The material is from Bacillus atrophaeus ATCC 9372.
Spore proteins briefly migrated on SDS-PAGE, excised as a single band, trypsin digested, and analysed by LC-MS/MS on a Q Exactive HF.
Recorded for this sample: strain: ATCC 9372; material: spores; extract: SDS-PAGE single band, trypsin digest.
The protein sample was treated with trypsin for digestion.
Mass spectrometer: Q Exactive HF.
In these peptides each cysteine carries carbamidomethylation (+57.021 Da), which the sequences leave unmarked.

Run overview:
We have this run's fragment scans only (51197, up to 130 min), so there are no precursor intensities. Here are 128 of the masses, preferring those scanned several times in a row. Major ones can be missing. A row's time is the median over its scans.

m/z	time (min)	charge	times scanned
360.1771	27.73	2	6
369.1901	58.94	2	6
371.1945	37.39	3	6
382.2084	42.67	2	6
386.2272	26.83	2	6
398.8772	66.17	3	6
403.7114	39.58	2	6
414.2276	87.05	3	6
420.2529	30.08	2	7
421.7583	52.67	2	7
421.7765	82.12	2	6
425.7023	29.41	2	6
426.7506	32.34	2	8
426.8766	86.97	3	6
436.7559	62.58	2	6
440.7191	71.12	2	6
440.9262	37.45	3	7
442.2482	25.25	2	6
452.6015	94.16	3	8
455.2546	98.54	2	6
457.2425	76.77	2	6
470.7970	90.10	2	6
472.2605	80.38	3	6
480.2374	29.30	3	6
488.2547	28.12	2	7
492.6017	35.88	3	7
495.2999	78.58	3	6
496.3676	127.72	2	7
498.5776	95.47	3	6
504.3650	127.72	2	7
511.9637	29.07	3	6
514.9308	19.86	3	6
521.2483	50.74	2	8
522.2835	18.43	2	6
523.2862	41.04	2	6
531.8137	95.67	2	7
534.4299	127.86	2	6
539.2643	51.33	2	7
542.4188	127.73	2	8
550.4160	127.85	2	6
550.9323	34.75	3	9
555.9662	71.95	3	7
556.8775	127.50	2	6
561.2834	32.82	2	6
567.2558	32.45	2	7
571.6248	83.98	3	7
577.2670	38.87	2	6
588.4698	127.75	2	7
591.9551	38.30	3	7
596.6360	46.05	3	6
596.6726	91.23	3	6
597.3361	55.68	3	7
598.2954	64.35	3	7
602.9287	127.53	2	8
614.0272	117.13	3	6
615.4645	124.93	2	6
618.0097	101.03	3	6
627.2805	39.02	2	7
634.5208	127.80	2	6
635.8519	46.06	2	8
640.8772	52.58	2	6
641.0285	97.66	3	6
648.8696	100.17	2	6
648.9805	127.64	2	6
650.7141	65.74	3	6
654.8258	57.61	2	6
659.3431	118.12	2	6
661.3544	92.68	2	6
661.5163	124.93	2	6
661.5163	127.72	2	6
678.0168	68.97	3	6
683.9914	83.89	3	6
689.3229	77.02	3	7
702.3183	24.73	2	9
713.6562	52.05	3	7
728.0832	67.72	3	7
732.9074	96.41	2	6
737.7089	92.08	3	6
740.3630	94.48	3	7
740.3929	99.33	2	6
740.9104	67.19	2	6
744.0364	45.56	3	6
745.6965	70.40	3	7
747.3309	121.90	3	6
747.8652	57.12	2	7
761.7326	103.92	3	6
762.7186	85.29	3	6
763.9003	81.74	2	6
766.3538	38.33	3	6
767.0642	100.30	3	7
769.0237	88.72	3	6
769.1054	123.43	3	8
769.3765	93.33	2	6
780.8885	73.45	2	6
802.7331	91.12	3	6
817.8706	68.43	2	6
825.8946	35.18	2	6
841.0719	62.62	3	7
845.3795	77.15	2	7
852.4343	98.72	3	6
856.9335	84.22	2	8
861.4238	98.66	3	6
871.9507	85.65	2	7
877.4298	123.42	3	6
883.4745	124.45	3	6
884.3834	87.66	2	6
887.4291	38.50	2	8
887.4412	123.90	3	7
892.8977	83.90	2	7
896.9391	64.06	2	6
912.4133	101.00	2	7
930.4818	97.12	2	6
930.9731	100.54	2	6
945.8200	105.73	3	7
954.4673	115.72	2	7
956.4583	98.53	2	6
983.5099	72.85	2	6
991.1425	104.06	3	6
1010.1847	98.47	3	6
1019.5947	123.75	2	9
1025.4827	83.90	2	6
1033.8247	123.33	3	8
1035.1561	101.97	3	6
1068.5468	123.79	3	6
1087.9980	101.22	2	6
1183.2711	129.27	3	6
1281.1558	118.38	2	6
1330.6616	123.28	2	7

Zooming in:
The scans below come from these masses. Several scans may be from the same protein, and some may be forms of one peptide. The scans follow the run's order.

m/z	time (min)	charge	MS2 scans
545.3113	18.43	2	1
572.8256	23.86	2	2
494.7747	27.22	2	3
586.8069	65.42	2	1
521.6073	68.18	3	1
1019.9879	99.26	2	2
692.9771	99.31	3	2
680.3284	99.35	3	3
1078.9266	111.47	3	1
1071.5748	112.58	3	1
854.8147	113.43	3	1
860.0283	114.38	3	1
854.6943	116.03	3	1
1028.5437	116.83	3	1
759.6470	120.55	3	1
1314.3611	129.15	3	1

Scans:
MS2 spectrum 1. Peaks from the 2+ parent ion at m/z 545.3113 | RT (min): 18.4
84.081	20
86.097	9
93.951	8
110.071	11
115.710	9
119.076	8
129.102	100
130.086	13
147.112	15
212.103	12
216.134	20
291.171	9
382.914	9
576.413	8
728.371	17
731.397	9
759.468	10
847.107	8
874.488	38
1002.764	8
Possible sequences:
  SKDELEKIK (0.90)
From: Phosphoenolpyruvate-protein phosphotransferase (BATR1942_04720, A0ABM5LVL8)
Labelled peaks: 84.081 -> imm(K-17); 86.097 -> imm(L/I); 129.102 -> y1-18; 130.086 -> y1-17; 147.112 -> y1; 216.134 -> b2; 759.468 -> y6; 874.488 -> y7

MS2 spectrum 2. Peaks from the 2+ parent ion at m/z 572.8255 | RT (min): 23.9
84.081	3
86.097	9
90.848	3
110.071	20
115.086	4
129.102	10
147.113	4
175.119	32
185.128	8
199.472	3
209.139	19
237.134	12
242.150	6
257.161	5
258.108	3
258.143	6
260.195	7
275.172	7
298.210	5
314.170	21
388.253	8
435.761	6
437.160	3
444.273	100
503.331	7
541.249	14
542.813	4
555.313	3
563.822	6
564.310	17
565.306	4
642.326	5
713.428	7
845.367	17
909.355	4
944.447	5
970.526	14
Possible sequences:
  AADIRDVTKR (0.75)
From: Phosphoenolpyruvate-protein phosphotransferase (BATR1942_04720, A0ABM5LVL8), if the peptide is right
Labelled peaks: 84.081 -> imm(K-17); 86.097 -> imm(L/I); 115.086 -> a2; 175.119 -> y1; 258.108 -> b3; 435.761 -> y7-17^2; 444.273 -> y7^2; 503.331 -> y4; 563.822 -> p-18^2; 564.310 -> p-17^2; 642.326 -> b6; 970.526 -> b9

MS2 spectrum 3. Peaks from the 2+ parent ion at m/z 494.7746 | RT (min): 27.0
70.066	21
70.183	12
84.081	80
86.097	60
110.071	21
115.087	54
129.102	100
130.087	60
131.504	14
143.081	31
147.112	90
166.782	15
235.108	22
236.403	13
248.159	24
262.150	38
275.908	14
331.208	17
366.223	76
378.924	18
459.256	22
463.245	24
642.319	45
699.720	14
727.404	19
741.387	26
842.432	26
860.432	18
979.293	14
Possible sequences:
  AADIRDVTK (0.99)
From: Phosphoenolpyruvate-protein phosphotransferase (BATR1942_04720, A0ABM5LVL8)
Labelled peaks: 84.081 -> imm(K-17); 86.097 -> imm(L/I); 115.087 -> a2; 129.102 -> y1-18; 130.087 -> y1-17; 143.081 -> b2; 147.112 -> y1; 248.159 -> y2; 366.223 -> y6^2; 459.256 -> y8^2; 642.319 -> b6; 741.387 -> b7; 842.432 -> b8

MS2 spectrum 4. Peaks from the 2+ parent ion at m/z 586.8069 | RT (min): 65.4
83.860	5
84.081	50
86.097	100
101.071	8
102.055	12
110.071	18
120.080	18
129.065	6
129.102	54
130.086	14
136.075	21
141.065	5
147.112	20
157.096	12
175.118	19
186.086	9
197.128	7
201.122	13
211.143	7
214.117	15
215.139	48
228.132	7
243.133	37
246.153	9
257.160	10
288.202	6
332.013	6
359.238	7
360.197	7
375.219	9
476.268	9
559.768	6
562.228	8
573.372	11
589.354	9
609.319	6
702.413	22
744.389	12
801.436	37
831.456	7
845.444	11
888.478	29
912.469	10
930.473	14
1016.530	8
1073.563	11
Possible sequences:
  LEEPDLTVEK (0.99)
From: Phosphoenolpyruvate-protein phosphotransferase (BATR1942_04720, A0ABM5LVL8)
Labelled peaks: 84.081 -> imm(K-17); 86.097 -> imm(L/I); 102.055 -> imm(E); 129.102 -> y1-18; 130.086 -> y1-17; 147.112 -> y1; 215.139 -> a2; 243.133 -> b2; 375.219 -> y3; 476.268 -> y4; 589.354 -> y5; 801.436 -> y7; 912.469 -> y8-18; 930.473 -> y8

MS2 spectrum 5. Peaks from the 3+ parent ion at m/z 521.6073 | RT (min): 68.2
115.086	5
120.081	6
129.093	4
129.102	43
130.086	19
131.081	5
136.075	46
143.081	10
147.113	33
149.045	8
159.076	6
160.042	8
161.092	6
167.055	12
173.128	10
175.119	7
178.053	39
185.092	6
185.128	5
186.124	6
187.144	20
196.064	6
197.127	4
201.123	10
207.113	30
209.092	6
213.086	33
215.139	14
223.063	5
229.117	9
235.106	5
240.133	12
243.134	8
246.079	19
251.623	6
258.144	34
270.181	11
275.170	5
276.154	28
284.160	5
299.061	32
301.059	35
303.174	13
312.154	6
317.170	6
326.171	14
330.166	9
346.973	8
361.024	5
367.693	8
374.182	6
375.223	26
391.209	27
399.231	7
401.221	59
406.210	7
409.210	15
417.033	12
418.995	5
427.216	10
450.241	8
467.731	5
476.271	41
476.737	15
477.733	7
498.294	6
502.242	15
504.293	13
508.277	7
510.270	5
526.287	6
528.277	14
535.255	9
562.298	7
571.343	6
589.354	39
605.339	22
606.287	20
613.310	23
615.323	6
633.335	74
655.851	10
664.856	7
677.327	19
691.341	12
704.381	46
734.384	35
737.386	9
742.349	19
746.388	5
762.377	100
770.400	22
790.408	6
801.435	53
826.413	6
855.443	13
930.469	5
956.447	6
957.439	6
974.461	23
Relative to scan 4, the neutral mass is about 390.20 Da heavier. The peaks in common include that scan's y1, y3, y4, y5, y7 and y8. Moved by the same mass: that scan's b2 to 633.335 (b5 here).
Possible sequences:
  AYRLEEPDLTVEK (0.99)
From: Phosphoenolpyruvate-protein phosphotransferase (BATR1942_04720, A0ABM5LVL8)
Labelled peaks: 129.102 -> y1-18; 130.086 -> y1-17; 136.075 -> imm(Y); 147.113 -> y1; 173.128 -> int(TV-28); 185.092 -> int(PD-28); 187.144 -> int(LT-28); 197.127 -> int(LT-18); 201.123 -> int(TV); 207.113 -> a2; 213.086 -> int(PD); 215.139 -> int(LT); 229.117 -> int(DL); 235.106 -> b2; 243.134 -> int(LE); 258.144 -> y2-18; 276.154 -> y2; 312.154 -> int(DLT-18); 317.170 -> b5^2; 326.171 -> int(PDL); 330.166 -> int(DLT); 374.182 -> b3-17; 375.223 -> y3; 391.209 -> b3; 401.221 -> y7^2; 427.216 -> int(PDLT); 476.271 -> y4; 504.293 -> b4; 526.287 -> int(PDLTV); 528.277 -> int(RLEE); 562.298 -> int(YRLE); 571.343 -> y5-18; 589.354 -> y5; 605.339 -> a5; 615.323 -> b5-18; 633.335 -> b5; 655.851 -> y11-18^2; 664.856 -> y11^2; 704.381 -> y6; 734.384 -> a6; 737.386 -> y12-18^2; 746.388 -> y12^2; 762.377 -> b6; 801.435 -> y7; 930.469 -> y8; 956.447 -> b8-18; 957.439 -> b8-17; 974.461 -> b8
Likely interfering peptide: ASGKPLSELAAEMQK [z=3] - 159.076 -> b2; 275.170 -> y2; 406.210 -> y3; 535.255 -> y4; 606.287 -> y5; 677.327 -> y6; 770.400 -> b8; 790.408 -> y7

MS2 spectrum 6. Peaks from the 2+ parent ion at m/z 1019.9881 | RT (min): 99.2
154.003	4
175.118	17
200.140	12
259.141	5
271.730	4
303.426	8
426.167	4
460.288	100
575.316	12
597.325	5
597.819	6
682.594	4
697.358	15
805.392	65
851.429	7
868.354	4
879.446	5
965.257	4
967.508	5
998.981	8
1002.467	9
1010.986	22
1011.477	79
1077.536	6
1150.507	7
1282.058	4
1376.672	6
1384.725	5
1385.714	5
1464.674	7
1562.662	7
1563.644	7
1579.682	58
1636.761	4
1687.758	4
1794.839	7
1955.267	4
Possible sequences:
  NISDSEAEVSRFEDAITR (0.90)
From: Phosphoenolpyruvate-protein phosphotransferase (BATR1942_04720, A0ABM5LVL8)
Labelled peaks: 175.118 -> y1; 200.140 -> a2; 259.141 -> y2-17; 460.288 -> y4; 575.316 -> y5; 597.325 -> y10^2; 697.358 -> y12^2; 805.392 -> y14^2; 851.429 -> y7; 1010.986 -> p-18^2; 1011.477 -> p-17^2; 1077.536 -> y9-17; 1376.672 -> y12-17; 1464.674 -> b13; 1562.662 -> b14-17; 1579.682 -> b14; 1794.839 -> y16-17

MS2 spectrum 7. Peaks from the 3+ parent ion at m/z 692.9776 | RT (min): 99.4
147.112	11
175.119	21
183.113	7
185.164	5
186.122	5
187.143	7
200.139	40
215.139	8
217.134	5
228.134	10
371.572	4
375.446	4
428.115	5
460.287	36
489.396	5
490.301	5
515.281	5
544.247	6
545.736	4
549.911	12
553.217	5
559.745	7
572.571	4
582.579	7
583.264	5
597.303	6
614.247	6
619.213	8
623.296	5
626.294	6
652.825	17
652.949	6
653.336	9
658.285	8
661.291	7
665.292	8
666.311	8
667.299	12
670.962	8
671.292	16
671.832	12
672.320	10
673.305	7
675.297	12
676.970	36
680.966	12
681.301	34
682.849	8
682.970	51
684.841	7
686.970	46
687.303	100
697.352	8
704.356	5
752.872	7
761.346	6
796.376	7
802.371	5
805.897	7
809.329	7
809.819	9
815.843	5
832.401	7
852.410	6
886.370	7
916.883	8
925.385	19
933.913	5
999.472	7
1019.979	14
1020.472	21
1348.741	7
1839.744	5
Possible sequences:
  NISDSEAEVSRFEDAITR + a potassium ion in place of a proton (+37.956 Da) (site open) (0.25)
From: Phosphoenolpyruvate-protein phosphotransferase (BATR1942_04720, A0ABM5LVL8), if the peptide is right
Labelled peaks: 175.119 -> y1; 186.122 -> y3-18^2; 200.139 -> a2; 228.134 -> b2; 460.287 -> y4; 652.825 -> y11-18^2; 653.336 -> y11-17^2; 686.970 -> p-18^3; 687.303 -> b12^2; 697.352 -> y12^2; 704.356 -> y6; 752.872 -> y13-18^2; 796.376 -> y14-18^2; 809.329 -> b14^2; 916.883 -> y16-17^2; 925.385 -> y16^2

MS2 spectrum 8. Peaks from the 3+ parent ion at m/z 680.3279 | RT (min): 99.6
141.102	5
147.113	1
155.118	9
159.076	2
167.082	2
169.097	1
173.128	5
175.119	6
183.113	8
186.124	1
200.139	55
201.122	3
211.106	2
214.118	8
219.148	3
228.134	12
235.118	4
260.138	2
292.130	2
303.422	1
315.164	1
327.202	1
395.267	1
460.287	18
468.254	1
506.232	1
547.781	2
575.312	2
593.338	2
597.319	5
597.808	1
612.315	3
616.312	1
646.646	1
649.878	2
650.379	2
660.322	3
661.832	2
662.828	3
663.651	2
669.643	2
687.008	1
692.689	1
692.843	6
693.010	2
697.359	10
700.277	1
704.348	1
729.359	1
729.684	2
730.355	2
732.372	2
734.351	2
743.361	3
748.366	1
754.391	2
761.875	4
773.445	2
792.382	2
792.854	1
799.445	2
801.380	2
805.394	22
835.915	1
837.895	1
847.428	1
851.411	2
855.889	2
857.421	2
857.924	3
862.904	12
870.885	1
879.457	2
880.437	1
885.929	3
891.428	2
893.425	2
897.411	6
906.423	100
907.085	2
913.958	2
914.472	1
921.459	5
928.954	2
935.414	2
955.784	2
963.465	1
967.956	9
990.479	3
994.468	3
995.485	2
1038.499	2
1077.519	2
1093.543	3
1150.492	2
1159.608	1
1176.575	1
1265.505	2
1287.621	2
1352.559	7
Same neutral mass as scan 6, at another charge and at about the same time. The peaks in common include scan 6's y1, y4, y5, y7, y10^2, y12^2 and y14^2.
Possible sequences:
  NISDSEAEVSRFEDAITR (0.99)
From: Phosphoenolpyruvate-protein phosphotransferase (BATR1942_04720, A0ABM5LVL8)
Labelled peaks: 173.128 -> int(IS-28); 175.119 -> y1; 183.113 -> int(IS-18); 186.124 -> y3-18^2; 200.139 -> a2; 201.122 -> int(IS); 211.106 -> b2-17; 228.134 -> b2; 315.164 -> b3; 460.287 -> y4; 547.781 -> y9^2; 575.312 -> y5; 597.319 -> y10^2; 661.832 -> y11^2; 697.359 -> y12^2; 700.277 -> b7-17; 704.348 -> y6; 761.875 -> y13^2; 805.394 -> y14^2; 851.411 -> y7; 862.904 -> y15^2; 897.411 -> y16-18^2; 906.423 -> y16^2; 1077.519 -> y9-17

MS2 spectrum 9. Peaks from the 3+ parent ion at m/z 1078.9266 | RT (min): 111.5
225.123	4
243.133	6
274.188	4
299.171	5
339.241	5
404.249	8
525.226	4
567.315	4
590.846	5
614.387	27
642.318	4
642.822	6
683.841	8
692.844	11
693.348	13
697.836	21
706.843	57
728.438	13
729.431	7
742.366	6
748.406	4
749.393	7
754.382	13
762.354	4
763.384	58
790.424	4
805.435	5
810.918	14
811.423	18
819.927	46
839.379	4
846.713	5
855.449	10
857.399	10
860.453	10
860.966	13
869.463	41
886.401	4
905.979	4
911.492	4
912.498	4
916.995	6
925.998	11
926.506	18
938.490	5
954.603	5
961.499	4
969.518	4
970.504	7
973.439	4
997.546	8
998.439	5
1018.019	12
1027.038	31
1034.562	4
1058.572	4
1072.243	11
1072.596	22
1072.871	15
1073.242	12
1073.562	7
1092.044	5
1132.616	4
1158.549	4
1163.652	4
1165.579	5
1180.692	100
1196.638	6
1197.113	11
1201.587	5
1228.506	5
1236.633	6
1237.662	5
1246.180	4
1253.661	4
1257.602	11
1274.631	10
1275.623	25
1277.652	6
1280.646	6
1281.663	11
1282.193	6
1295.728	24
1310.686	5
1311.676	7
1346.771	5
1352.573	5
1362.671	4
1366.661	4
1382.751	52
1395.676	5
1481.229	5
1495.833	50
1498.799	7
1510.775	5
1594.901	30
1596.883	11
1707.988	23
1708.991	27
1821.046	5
Possible sequences:
  ELGQDKADIFSAHLLVLSDPELLNPIKEK picked at isotope +2 (0.99)
From: Phosphoenolpyruvate-protein phosphotransferase (BATR1942_04720, A0ABM5LVL8)
Labelled peaks: 225.123 -> b2-18; 243.133 -> b2; 299.171 -> int(LGQ); 339.241 -> int(PIK); 404.249 -> y3; 525.226 -> b5-18; 567.315 -> int(PELLN); 590.846 -> y10^2; 614.387 -> y5; 697.836 -> b13-18^2; 706.843 -> b13^2; 728.438 -> y6; 742.366 -> b7; 754.382 -> b14-18^2; 763.384 -> b14^2; 810.918 -> b15-18^2; 811.423 -> b15-17^2; 819.927 -> b15^2; 839.379 -> b8-18; 857.399 -> b8; 860.453 -> b16-18^2; 869.463 -> b16^2; 916.995 -> b17-18^2; 925.998 -> b17^2; 926.506 -> b17^2 M+1; 954.603 -> y8; 969.518 -> b18^2; 997.546 -> y27^3; 1018.019 -> b19-18^2; 1027.038 -> b19^2; 1072.243 -> p-18^3; 1163.652 -> y10-17; 1180.692 -> y10; 1196.638 -> b22^2; 1237.662 -> y22-17^2; 1246.180 -> y22^2; 1257.602 -> b12-18; 1275.623 -> b12; 1295.728 -> y11; 1382.751 -> y12; 1495.833 -> y13; 1594.901 -> y14; 1707.988 -> y15; 1708.991 -> y15 M+1; 1821.046 -> y16

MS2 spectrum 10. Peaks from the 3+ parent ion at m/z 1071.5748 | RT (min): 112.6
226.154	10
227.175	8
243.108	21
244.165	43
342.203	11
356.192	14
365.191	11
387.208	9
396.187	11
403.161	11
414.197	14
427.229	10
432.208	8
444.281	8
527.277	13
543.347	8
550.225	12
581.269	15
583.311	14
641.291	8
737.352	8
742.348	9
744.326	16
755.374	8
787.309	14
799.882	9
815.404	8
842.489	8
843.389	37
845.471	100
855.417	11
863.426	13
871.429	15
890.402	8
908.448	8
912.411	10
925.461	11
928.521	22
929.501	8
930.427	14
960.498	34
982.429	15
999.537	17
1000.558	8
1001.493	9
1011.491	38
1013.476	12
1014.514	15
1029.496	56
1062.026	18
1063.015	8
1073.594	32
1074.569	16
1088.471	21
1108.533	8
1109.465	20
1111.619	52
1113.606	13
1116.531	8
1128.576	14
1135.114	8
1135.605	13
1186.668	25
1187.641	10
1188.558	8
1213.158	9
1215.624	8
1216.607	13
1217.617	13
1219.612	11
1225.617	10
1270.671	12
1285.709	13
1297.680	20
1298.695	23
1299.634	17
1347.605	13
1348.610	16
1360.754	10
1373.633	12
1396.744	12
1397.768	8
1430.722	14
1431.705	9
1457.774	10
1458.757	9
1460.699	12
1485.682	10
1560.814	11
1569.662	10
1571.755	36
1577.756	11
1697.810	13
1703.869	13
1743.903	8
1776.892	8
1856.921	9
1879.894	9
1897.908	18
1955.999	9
Possible sequences:
  TATGTIQNGVTVIVDGINGDVIIDPSADTVKK picked at isotope +1 (0.50)
  TATGTIQN(+0.98)GVTVIVDGINGDVIIDPSADTVKK (0.35)
The 1 Da shift has two readings: isotope or deamidation.
From: Phosphoenolpyruvate-protein phosphotransferase (BATR1942_04720, A0ABM5LVL8)
Labelled peaks (first sequence): 414.197 -> b5-18; 432.208 -> b5; 527.277 -> b6-18; 845.471 -> y8; 960.498 -> y9; 1135.114 -> y22^2; 1186.668 -> y11; 1213.158 -> y24^2; 1457.774 -> y14

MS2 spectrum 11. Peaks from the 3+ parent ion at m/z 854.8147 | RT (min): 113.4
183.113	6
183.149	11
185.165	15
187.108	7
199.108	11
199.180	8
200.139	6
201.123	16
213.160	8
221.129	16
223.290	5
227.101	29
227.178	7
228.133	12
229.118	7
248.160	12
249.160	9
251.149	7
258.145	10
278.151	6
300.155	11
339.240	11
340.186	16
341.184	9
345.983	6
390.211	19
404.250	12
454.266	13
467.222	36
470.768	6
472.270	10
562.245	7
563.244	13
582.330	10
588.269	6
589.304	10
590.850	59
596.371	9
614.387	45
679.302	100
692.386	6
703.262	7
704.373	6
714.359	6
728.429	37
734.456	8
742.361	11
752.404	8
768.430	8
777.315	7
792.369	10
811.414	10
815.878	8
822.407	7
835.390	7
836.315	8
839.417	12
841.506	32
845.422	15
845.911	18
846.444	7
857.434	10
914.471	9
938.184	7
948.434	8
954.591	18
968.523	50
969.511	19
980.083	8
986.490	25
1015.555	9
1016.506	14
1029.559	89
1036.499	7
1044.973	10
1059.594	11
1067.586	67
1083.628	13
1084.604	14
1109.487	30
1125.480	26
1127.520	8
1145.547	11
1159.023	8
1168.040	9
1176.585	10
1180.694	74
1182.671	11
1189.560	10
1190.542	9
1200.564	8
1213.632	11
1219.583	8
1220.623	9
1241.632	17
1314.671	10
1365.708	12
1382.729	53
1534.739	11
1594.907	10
Possible sequences:
  ADIFSAHLLVLSDPELLNPIKEK (0.99)
From: Phosphoenolpyruvate-protein phosphotransferase (BATR1942_04720, A0ABM5LVL8)
Labelled peaks: 258.145 -> y2-18; 300.155 -> b3; 339.240 -> int(PIK); 340.186 -> int(PEL); 404.250 -> y3; 582.330 -> y10-17^2; 590.850 -> b11^2; 596.371 -> y5-18; 614.387 -> y5; 714.359 -> a7; 728.429 -> y6; 742.361 -> b7; 841.506 -> y7; 954.591 -> y8; 968.523 -> b9; 1067.586 -> b10; 1083.628 -> y9; 1365.708 -> y12-17; 1382.729 -> b13; 1594.907 -> y14

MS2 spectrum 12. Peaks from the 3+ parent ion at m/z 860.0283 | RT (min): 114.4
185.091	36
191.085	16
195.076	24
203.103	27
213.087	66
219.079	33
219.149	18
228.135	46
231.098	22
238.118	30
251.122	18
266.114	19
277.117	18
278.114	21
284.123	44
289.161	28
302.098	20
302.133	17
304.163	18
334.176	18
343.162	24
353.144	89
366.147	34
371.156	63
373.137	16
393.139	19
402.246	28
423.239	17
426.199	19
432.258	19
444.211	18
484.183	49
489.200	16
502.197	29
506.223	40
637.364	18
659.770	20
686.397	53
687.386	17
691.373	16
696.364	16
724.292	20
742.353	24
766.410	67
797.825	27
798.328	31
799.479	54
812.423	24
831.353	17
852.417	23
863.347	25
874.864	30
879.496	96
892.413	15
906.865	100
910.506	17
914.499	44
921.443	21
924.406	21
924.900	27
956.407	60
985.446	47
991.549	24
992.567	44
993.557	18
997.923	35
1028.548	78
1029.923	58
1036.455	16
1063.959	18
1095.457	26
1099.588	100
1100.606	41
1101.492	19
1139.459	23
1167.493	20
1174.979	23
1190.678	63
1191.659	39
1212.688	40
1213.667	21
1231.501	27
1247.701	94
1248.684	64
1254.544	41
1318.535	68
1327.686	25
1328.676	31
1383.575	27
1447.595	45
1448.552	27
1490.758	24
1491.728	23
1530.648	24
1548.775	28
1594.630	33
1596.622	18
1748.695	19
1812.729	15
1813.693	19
Possible sequences:
  ETASMFVSMFESMDNEYM(+15.99)KER (0.99)
From: Phosphoenolpyruvate-protein phosphotransferase (BATR1942_04720, A0ABM5LVL8)
Labelled peaks: 203.103 -> a2; 213.087 -> b2-18; 231.098 -> b2; 284.123 -> b3-18; 302.133 -> b3; 304.163 -> y2; 334.176 -> int(FVS); 366.147 -> int(SMF); 371.156 -> b4-18; 432.258 -> y3; 502.197 -> b5-18; 659.770 -> y10^2; 724.292 -> y11^2; 742.353 -> y5; 797.825 -> y12^2; 798.328 -> y12^2 M+1; 831.353 -> y13-64^2; 863.347 -> y13^2; 874.864 -> y14-64^2; 906.865 -> y14^2; 921.443 -> y7-64; 956.407 -> y15^2; 985.446 -> y7; 1029.923 -> y16^2; 1095.457 -> y17^2; 1231.501 -> y9; 1254.544 -> y10-64; 1318.535 -> y10; 1383.575 -> y11-64; 1447.595 -> y11; 1530.648 -> y12-64; 1594.630 -> y12; 1812.729 -> y14
Likely interfering peptide: INYDLANDLGNLLNR [z=2] - 228.135 -> b2; 289.161 -> y2; 402.246 -> y3; 506.223 -> b4; 686.397 -> y6; 799.479 -> y7; 914.499 -> y8; 1028.548 -> y9; 1099.588 -> y10; 1327.686 -> y12; 1490.758 -> y13

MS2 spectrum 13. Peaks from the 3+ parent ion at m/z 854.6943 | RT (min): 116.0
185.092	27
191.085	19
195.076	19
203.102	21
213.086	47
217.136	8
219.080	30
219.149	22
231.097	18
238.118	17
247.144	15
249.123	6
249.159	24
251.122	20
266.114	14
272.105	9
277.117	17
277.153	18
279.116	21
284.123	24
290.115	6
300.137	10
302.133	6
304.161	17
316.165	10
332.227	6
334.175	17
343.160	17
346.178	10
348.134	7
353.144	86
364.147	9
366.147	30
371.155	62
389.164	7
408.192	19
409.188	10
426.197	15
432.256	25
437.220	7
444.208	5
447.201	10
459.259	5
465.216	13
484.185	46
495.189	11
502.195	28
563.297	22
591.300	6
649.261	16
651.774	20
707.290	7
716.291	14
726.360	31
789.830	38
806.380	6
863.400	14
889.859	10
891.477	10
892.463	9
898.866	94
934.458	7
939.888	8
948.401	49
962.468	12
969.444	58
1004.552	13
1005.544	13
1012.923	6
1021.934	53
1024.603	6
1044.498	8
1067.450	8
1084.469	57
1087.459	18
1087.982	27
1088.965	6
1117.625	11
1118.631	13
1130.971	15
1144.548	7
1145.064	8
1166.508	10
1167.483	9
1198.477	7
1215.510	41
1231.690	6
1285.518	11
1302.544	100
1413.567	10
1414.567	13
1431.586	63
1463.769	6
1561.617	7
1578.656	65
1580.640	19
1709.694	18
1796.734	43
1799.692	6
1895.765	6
Compared with scan 12, the neutral mass is about 16.00 Da lighter. Recurring here: that scan's b2, b3, y2 and y3. Shifted by that mass, divided by the ion's charge: that scan's y5 to 726.360, y7 to 969.444, y9 to 1215.510, y10 to 1302.544, y10^2 to 651.774.
Possible sequences:
  ETASMFVSMFESMDNEYMKER (0.99)
From: Phosphoenolpyruvate-protein phosphotransferase (BATR1942_04720, A0ABM5LVL8)
Labelled peaks: 191.085 -> int(SM-28); 203.102 -> a2; 213.086 -> b2-18; 219.080 -> int(SM); 219.149 -> int(FV-28); 231.097 -> b2; 247.144 -> int(FV); 249.123 -> int(FE-28); 251.122 -> int(MF-28); 272.105 -> int(ASM-18); 277.117 -> int(FE); 279.116 -> int(MF); 284.123 -> b3-18; 290.115 -> int(ASM); 302.133 -> b3; 304.161 -> y2; 316.165 -> int(FVS-18); 334.175 -> int(FVS); 364.147 -> int(FES); 366.147 -> int(SMF); 371.155 -> b4-18; 389.164 -> b4; 432.256 -> y3; 465.216 -> int(SMFV); 495.189 -> int(SMFE); 502.195 -> b5-18; 563.297 -> y4; 649.261 -> b6-18; 651.774 -> y10^2; 707.290 -> y11-18^2; 716.291 -> y11^2; 726.360 -> y5; 789.830 -> y12^2; 889.859 -> y14-18^2; 898.866 -> y14^2; 939.888 -> y15-17^2; 948.401 -> y15^2; 969.444 -> y7; 1012.923 -> y16-18^2; 1021.934 -> y16^2; 1067.450 -> y8-17; 1084.469 -> y8; 1087.459 -> y17^2; 1130.971 -> y18^2; 1198.477 -> y9-17; 1215.510 -> y9; 1285.518 -> y10-17; 1302.544 -> y10; 1413.567 -> y11-18; 1414.567 -> y11-17; 1431.586 -> y11; 1561.617 -> y12-17; 1578.656 -> y12; 1709.694 -> y13; 1796.734 -> y14

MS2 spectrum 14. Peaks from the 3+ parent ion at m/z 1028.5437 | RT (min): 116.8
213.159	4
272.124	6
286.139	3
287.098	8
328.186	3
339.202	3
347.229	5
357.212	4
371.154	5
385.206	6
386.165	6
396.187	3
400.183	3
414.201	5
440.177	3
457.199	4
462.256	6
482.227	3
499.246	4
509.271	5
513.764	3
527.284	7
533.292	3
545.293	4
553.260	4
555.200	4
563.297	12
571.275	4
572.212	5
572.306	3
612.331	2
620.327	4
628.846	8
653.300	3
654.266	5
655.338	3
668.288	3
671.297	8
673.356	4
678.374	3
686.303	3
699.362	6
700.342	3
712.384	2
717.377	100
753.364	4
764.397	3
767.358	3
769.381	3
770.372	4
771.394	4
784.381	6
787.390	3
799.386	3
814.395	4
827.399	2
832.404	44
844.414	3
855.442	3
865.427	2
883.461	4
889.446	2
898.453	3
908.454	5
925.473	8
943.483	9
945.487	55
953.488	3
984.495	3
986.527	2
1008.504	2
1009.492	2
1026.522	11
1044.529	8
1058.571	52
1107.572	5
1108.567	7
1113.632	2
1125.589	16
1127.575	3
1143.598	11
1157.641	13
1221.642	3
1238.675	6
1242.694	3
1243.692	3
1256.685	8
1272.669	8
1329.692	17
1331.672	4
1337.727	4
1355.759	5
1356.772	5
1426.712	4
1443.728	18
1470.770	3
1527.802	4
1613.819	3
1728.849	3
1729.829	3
Possible sequences:
  TATGTIQNGVTVIVDGINGDVIIDPSADTVK (0.99)
From: Phosphoenolpyruvate-protein phosphotransferase (BATR1942_04720, A0ABM5LVL8)
Labelled peaks: 213.159 -> int(VI); 272.124 -> int(VDG); 286.139 -> int(DGI); 287.098 -> int(NGD); 328.186 -> int(IVD); 347.229 -> y3; 357.212 -> int(GVTV); 371.154 -> int(DPSA); 385.206 -> int(IVDG); 386.165 -> int(NGDV); 400.183 -> int(DGIN); 414.201 -> b5-18; 462.256 -> y4; 527.284 -> b6-18; 533.292 -> y5; 545.293 -> b6; 571.275 -> int(PSADTV); 620.327 -> y6; 655.338 -> b7-18; 673.356 -> b7; 699.362 -> y7-18; 700.342 -> y7-17; 717.377 -> y7; 769.381 -> b8-18; 770.372 -> b8-17; 787.390 -> b8; 814.395 -> y8-18; 832.404 -> y8; 844.414 -> b9; 925.473 -> b10-18; 943.483 -> b10; 945.487 -> y9; 1026.522 -> b11-18; 1044.529 -> b11; 1058.571 -> y10; 1125.589 -> b12-18; 1143.598 -> b12; 1157.641 -> y11; 1238.675 -> b13-18; 1256.685 -> b13; 1272.669 -> y12; 1329.692 -> y13; 1337.727 -> b14-18; 1355.759 -> b14; 1356.772 -> b14 M+1; 1426.712 -> y14-17; 1443.728 -> y14; 1470.770 -> b15; 1527.802 -> b16; 1613.819 -> y16; 1728.849 -> y17

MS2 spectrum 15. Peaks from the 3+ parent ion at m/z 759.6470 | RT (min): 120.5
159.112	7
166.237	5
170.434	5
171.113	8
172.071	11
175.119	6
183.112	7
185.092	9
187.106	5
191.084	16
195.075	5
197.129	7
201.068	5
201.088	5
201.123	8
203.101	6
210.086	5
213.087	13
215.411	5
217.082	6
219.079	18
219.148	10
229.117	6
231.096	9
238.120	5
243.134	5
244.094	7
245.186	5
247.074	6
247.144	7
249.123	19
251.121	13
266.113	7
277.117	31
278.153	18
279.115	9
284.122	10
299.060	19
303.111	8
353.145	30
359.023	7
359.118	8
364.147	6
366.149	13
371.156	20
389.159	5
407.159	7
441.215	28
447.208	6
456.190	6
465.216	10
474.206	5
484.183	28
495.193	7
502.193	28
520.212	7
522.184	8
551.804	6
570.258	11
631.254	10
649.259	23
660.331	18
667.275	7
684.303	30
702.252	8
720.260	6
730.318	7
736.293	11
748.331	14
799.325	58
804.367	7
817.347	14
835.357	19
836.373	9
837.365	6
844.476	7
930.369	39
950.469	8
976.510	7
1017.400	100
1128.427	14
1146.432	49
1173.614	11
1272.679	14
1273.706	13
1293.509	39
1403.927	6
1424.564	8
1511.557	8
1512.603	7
Against scan 13, the neutral mass is about 285.14 Da lighter. Shared peaks include that scan's b2. Shifted by that mass: that scan's y4 to 278.153 (y2 here), y5 to 441.215 (y3 here), y7 to 684.303 (y5 here), y8 to 799.325 (y6 here), y9 to 930.369 (y7 here).
Possible sequences:
  ETASMFVSMFESMDNEYMK (0.99)
From: Phosphoenolpyruvate-protein phosphotransferase (BATR1942_04720, A0ABM5LVL8)
Labelled peaks: 159.112 -> int(VS-28); 187.106 -> int(VS); 191.084 -> int(SM-28); 201.068 -> int(SM-18); 203.101 -> a2; 213.087 -> b2-18; 217.082 -> int(ES); 219.079 -> int(SM); 219.148 -> int(FV-28); 231.096 -> b2; 244.094 -> int(NE); 247.074 -> int(MD); 247.144 -> int(FV); 251.121 -> int(MF-28); 277.117 -> y4-17^2; 278.153 -> y2; 279.115 -> int(MF); 284.122 -> b3-18; 359.118 -> int(DNE); 364.147 -> int(FES); 366.149 -> int(SMF); 371.156 -> b4-18; 441.215 -> y3; 465.216 -> int(SMFV); 495.193 -> int(SMFE); 502.193 -> b5-18; 520.212 -> b5; 522.184 -> int(DNEY); 570.258 -> y4; 649.259 -> b6-18; 667.275 -> b6; 684.303 -> y5; 748.331 -> b7-18; 799.325 -> y6; 835.357 -> b8-18; 930.369 -> y7; 1017.400 -> y8; 1128.427 -> y9-18; 1146.432 -> y9; 1293.509 -> y10; 1424.564 -> y11

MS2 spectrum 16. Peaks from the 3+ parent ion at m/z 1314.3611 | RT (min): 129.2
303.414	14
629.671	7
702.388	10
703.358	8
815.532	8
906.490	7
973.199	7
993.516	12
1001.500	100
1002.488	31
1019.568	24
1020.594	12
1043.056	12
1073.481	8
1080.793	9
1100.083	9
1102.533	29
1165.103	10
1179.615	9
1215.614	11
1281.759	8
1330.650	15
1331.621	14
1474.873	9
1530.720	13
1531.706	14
Possible sequences:
  VTGHLLGVEIPN(+0.98)PSLISEEVIIVAEDLTPSDTAQLNR (0.40)
From: Phosphoenolpyruvate-protein phosphotransferase (BATR1942_04720, A0ABM5LVL8), if the peptide is right
Labelled peaks: 906.490 -> b9; 1019.568 -> b10; 1100.083 -> b21^2; 1102.533 -> y10; 1215.614 -> y11; 1330.650 -> y12; 1530.720 -> y14

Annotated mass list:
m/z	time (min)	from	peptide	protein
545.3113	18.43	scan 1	SKDELEKIK	Phosphoenolpyruvate-protein phosphotransferase (A0ABM5LVL8)
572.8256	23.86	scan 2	AADIRDVTKR (uncertain)	Phosphoenolpyruvate-protein phosphotransferase (A0ABM5LVL8), if the peptide is right
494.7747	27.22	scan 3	AADIRDVTK	Phosphoenolpyruvate-protein phosphotransferase (A0ABM5LVL8)
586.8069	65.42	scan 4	LEEPDLTVEK	Phosphoenolpyruvate-protein phosphotransferase (A0ABM5LVL8)
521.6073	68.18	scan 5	AYRLEEPDLTVEK	Phosphoenolpyruvate-protein phosphotransferase (A0ABM5LVL8)
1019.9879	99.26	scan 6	NISDSEAEVSRFEDAITR	Phosphoenolpyruvate-protein phosphotransferase (A0ABM5LVL8)
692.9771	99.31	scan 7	NISDSEAEVSRFEDAITR plus a potassium ion in place of a proton (+37.956 Da), site not determined (only a guess)	Phosphoenolpyruvate-protein phosphotransferase (A0ABM5LVL8), if the peptide is right
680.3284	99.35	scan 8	NISDSEAEVSRFEDAITR	Phosphoenolpyruvate-protein phosphotransferase (A0ABM5LVL8)
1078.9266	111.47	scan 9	ELGQDKADIFSAHLLVLSDPELLNPIKEK picked at isotope +2	Phosphoenolpyruvate-protein phosphotransferase (A0ABM5LVL8)
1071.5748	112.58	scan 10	TATGTIQNGVTVIVDGINGDVIIDPSADTVKK picked at isotope +1 (uncertain)	Phosphoenolpyruvate-protein phosphotransferase (A0ABM5LVL8)
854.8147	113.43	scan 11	ADIFSAHLLVLSDPELLNPIKEK	Phosphoenolpyruvate-protein phosphotransferase (A0ABM5LVL8)
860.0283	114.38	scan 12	ETASMFVSMFESMDNEYM(+15.99)KER	Phosphoenolpyruvate-protein phosphotransferase (A0ABM5LVL8)
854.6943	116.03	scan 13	ETASMFVSMFESMDNEYMKER	Phosphoenolpyruvate-protein phosphotransferase (A0ABM5LVL8)
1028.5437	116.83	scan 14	TATGTIQNGVTVIVDGINGDVIIDPSADTVK	Phosphoenolpyruvate-protein phosphotransferase (A0ABM5LVL8)
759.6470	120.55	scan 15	ETASMFVSMFESMDNEYMK	Phosphoenolpyruvate-protein phosphotransferase (A0ABM5LVL8)
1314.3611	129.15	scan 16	VTGHLLGVEIPN(+0.98)PSLISEEVIIVAEDLTPSDTAQLNR (only a guess)	Phosphoenolpyruvate-protein phosphotransferase (A0ABM5LVL8), if the peptide is right

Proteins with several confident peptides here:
- Scans 1, 3, 4, 5, 6, 8, 9, 10, 11, 12, 13, 14 and 15: 11 peptides of Phosphoenolpyruvate-protein phosphotransferase (BATR1942_04720, A0ABM5LVL8). These scans cover residues 18-30, 32-58, 64-92, 106-135 and 207-238 of its 571 residues. Scans 2, 7 and 16 may belong here too.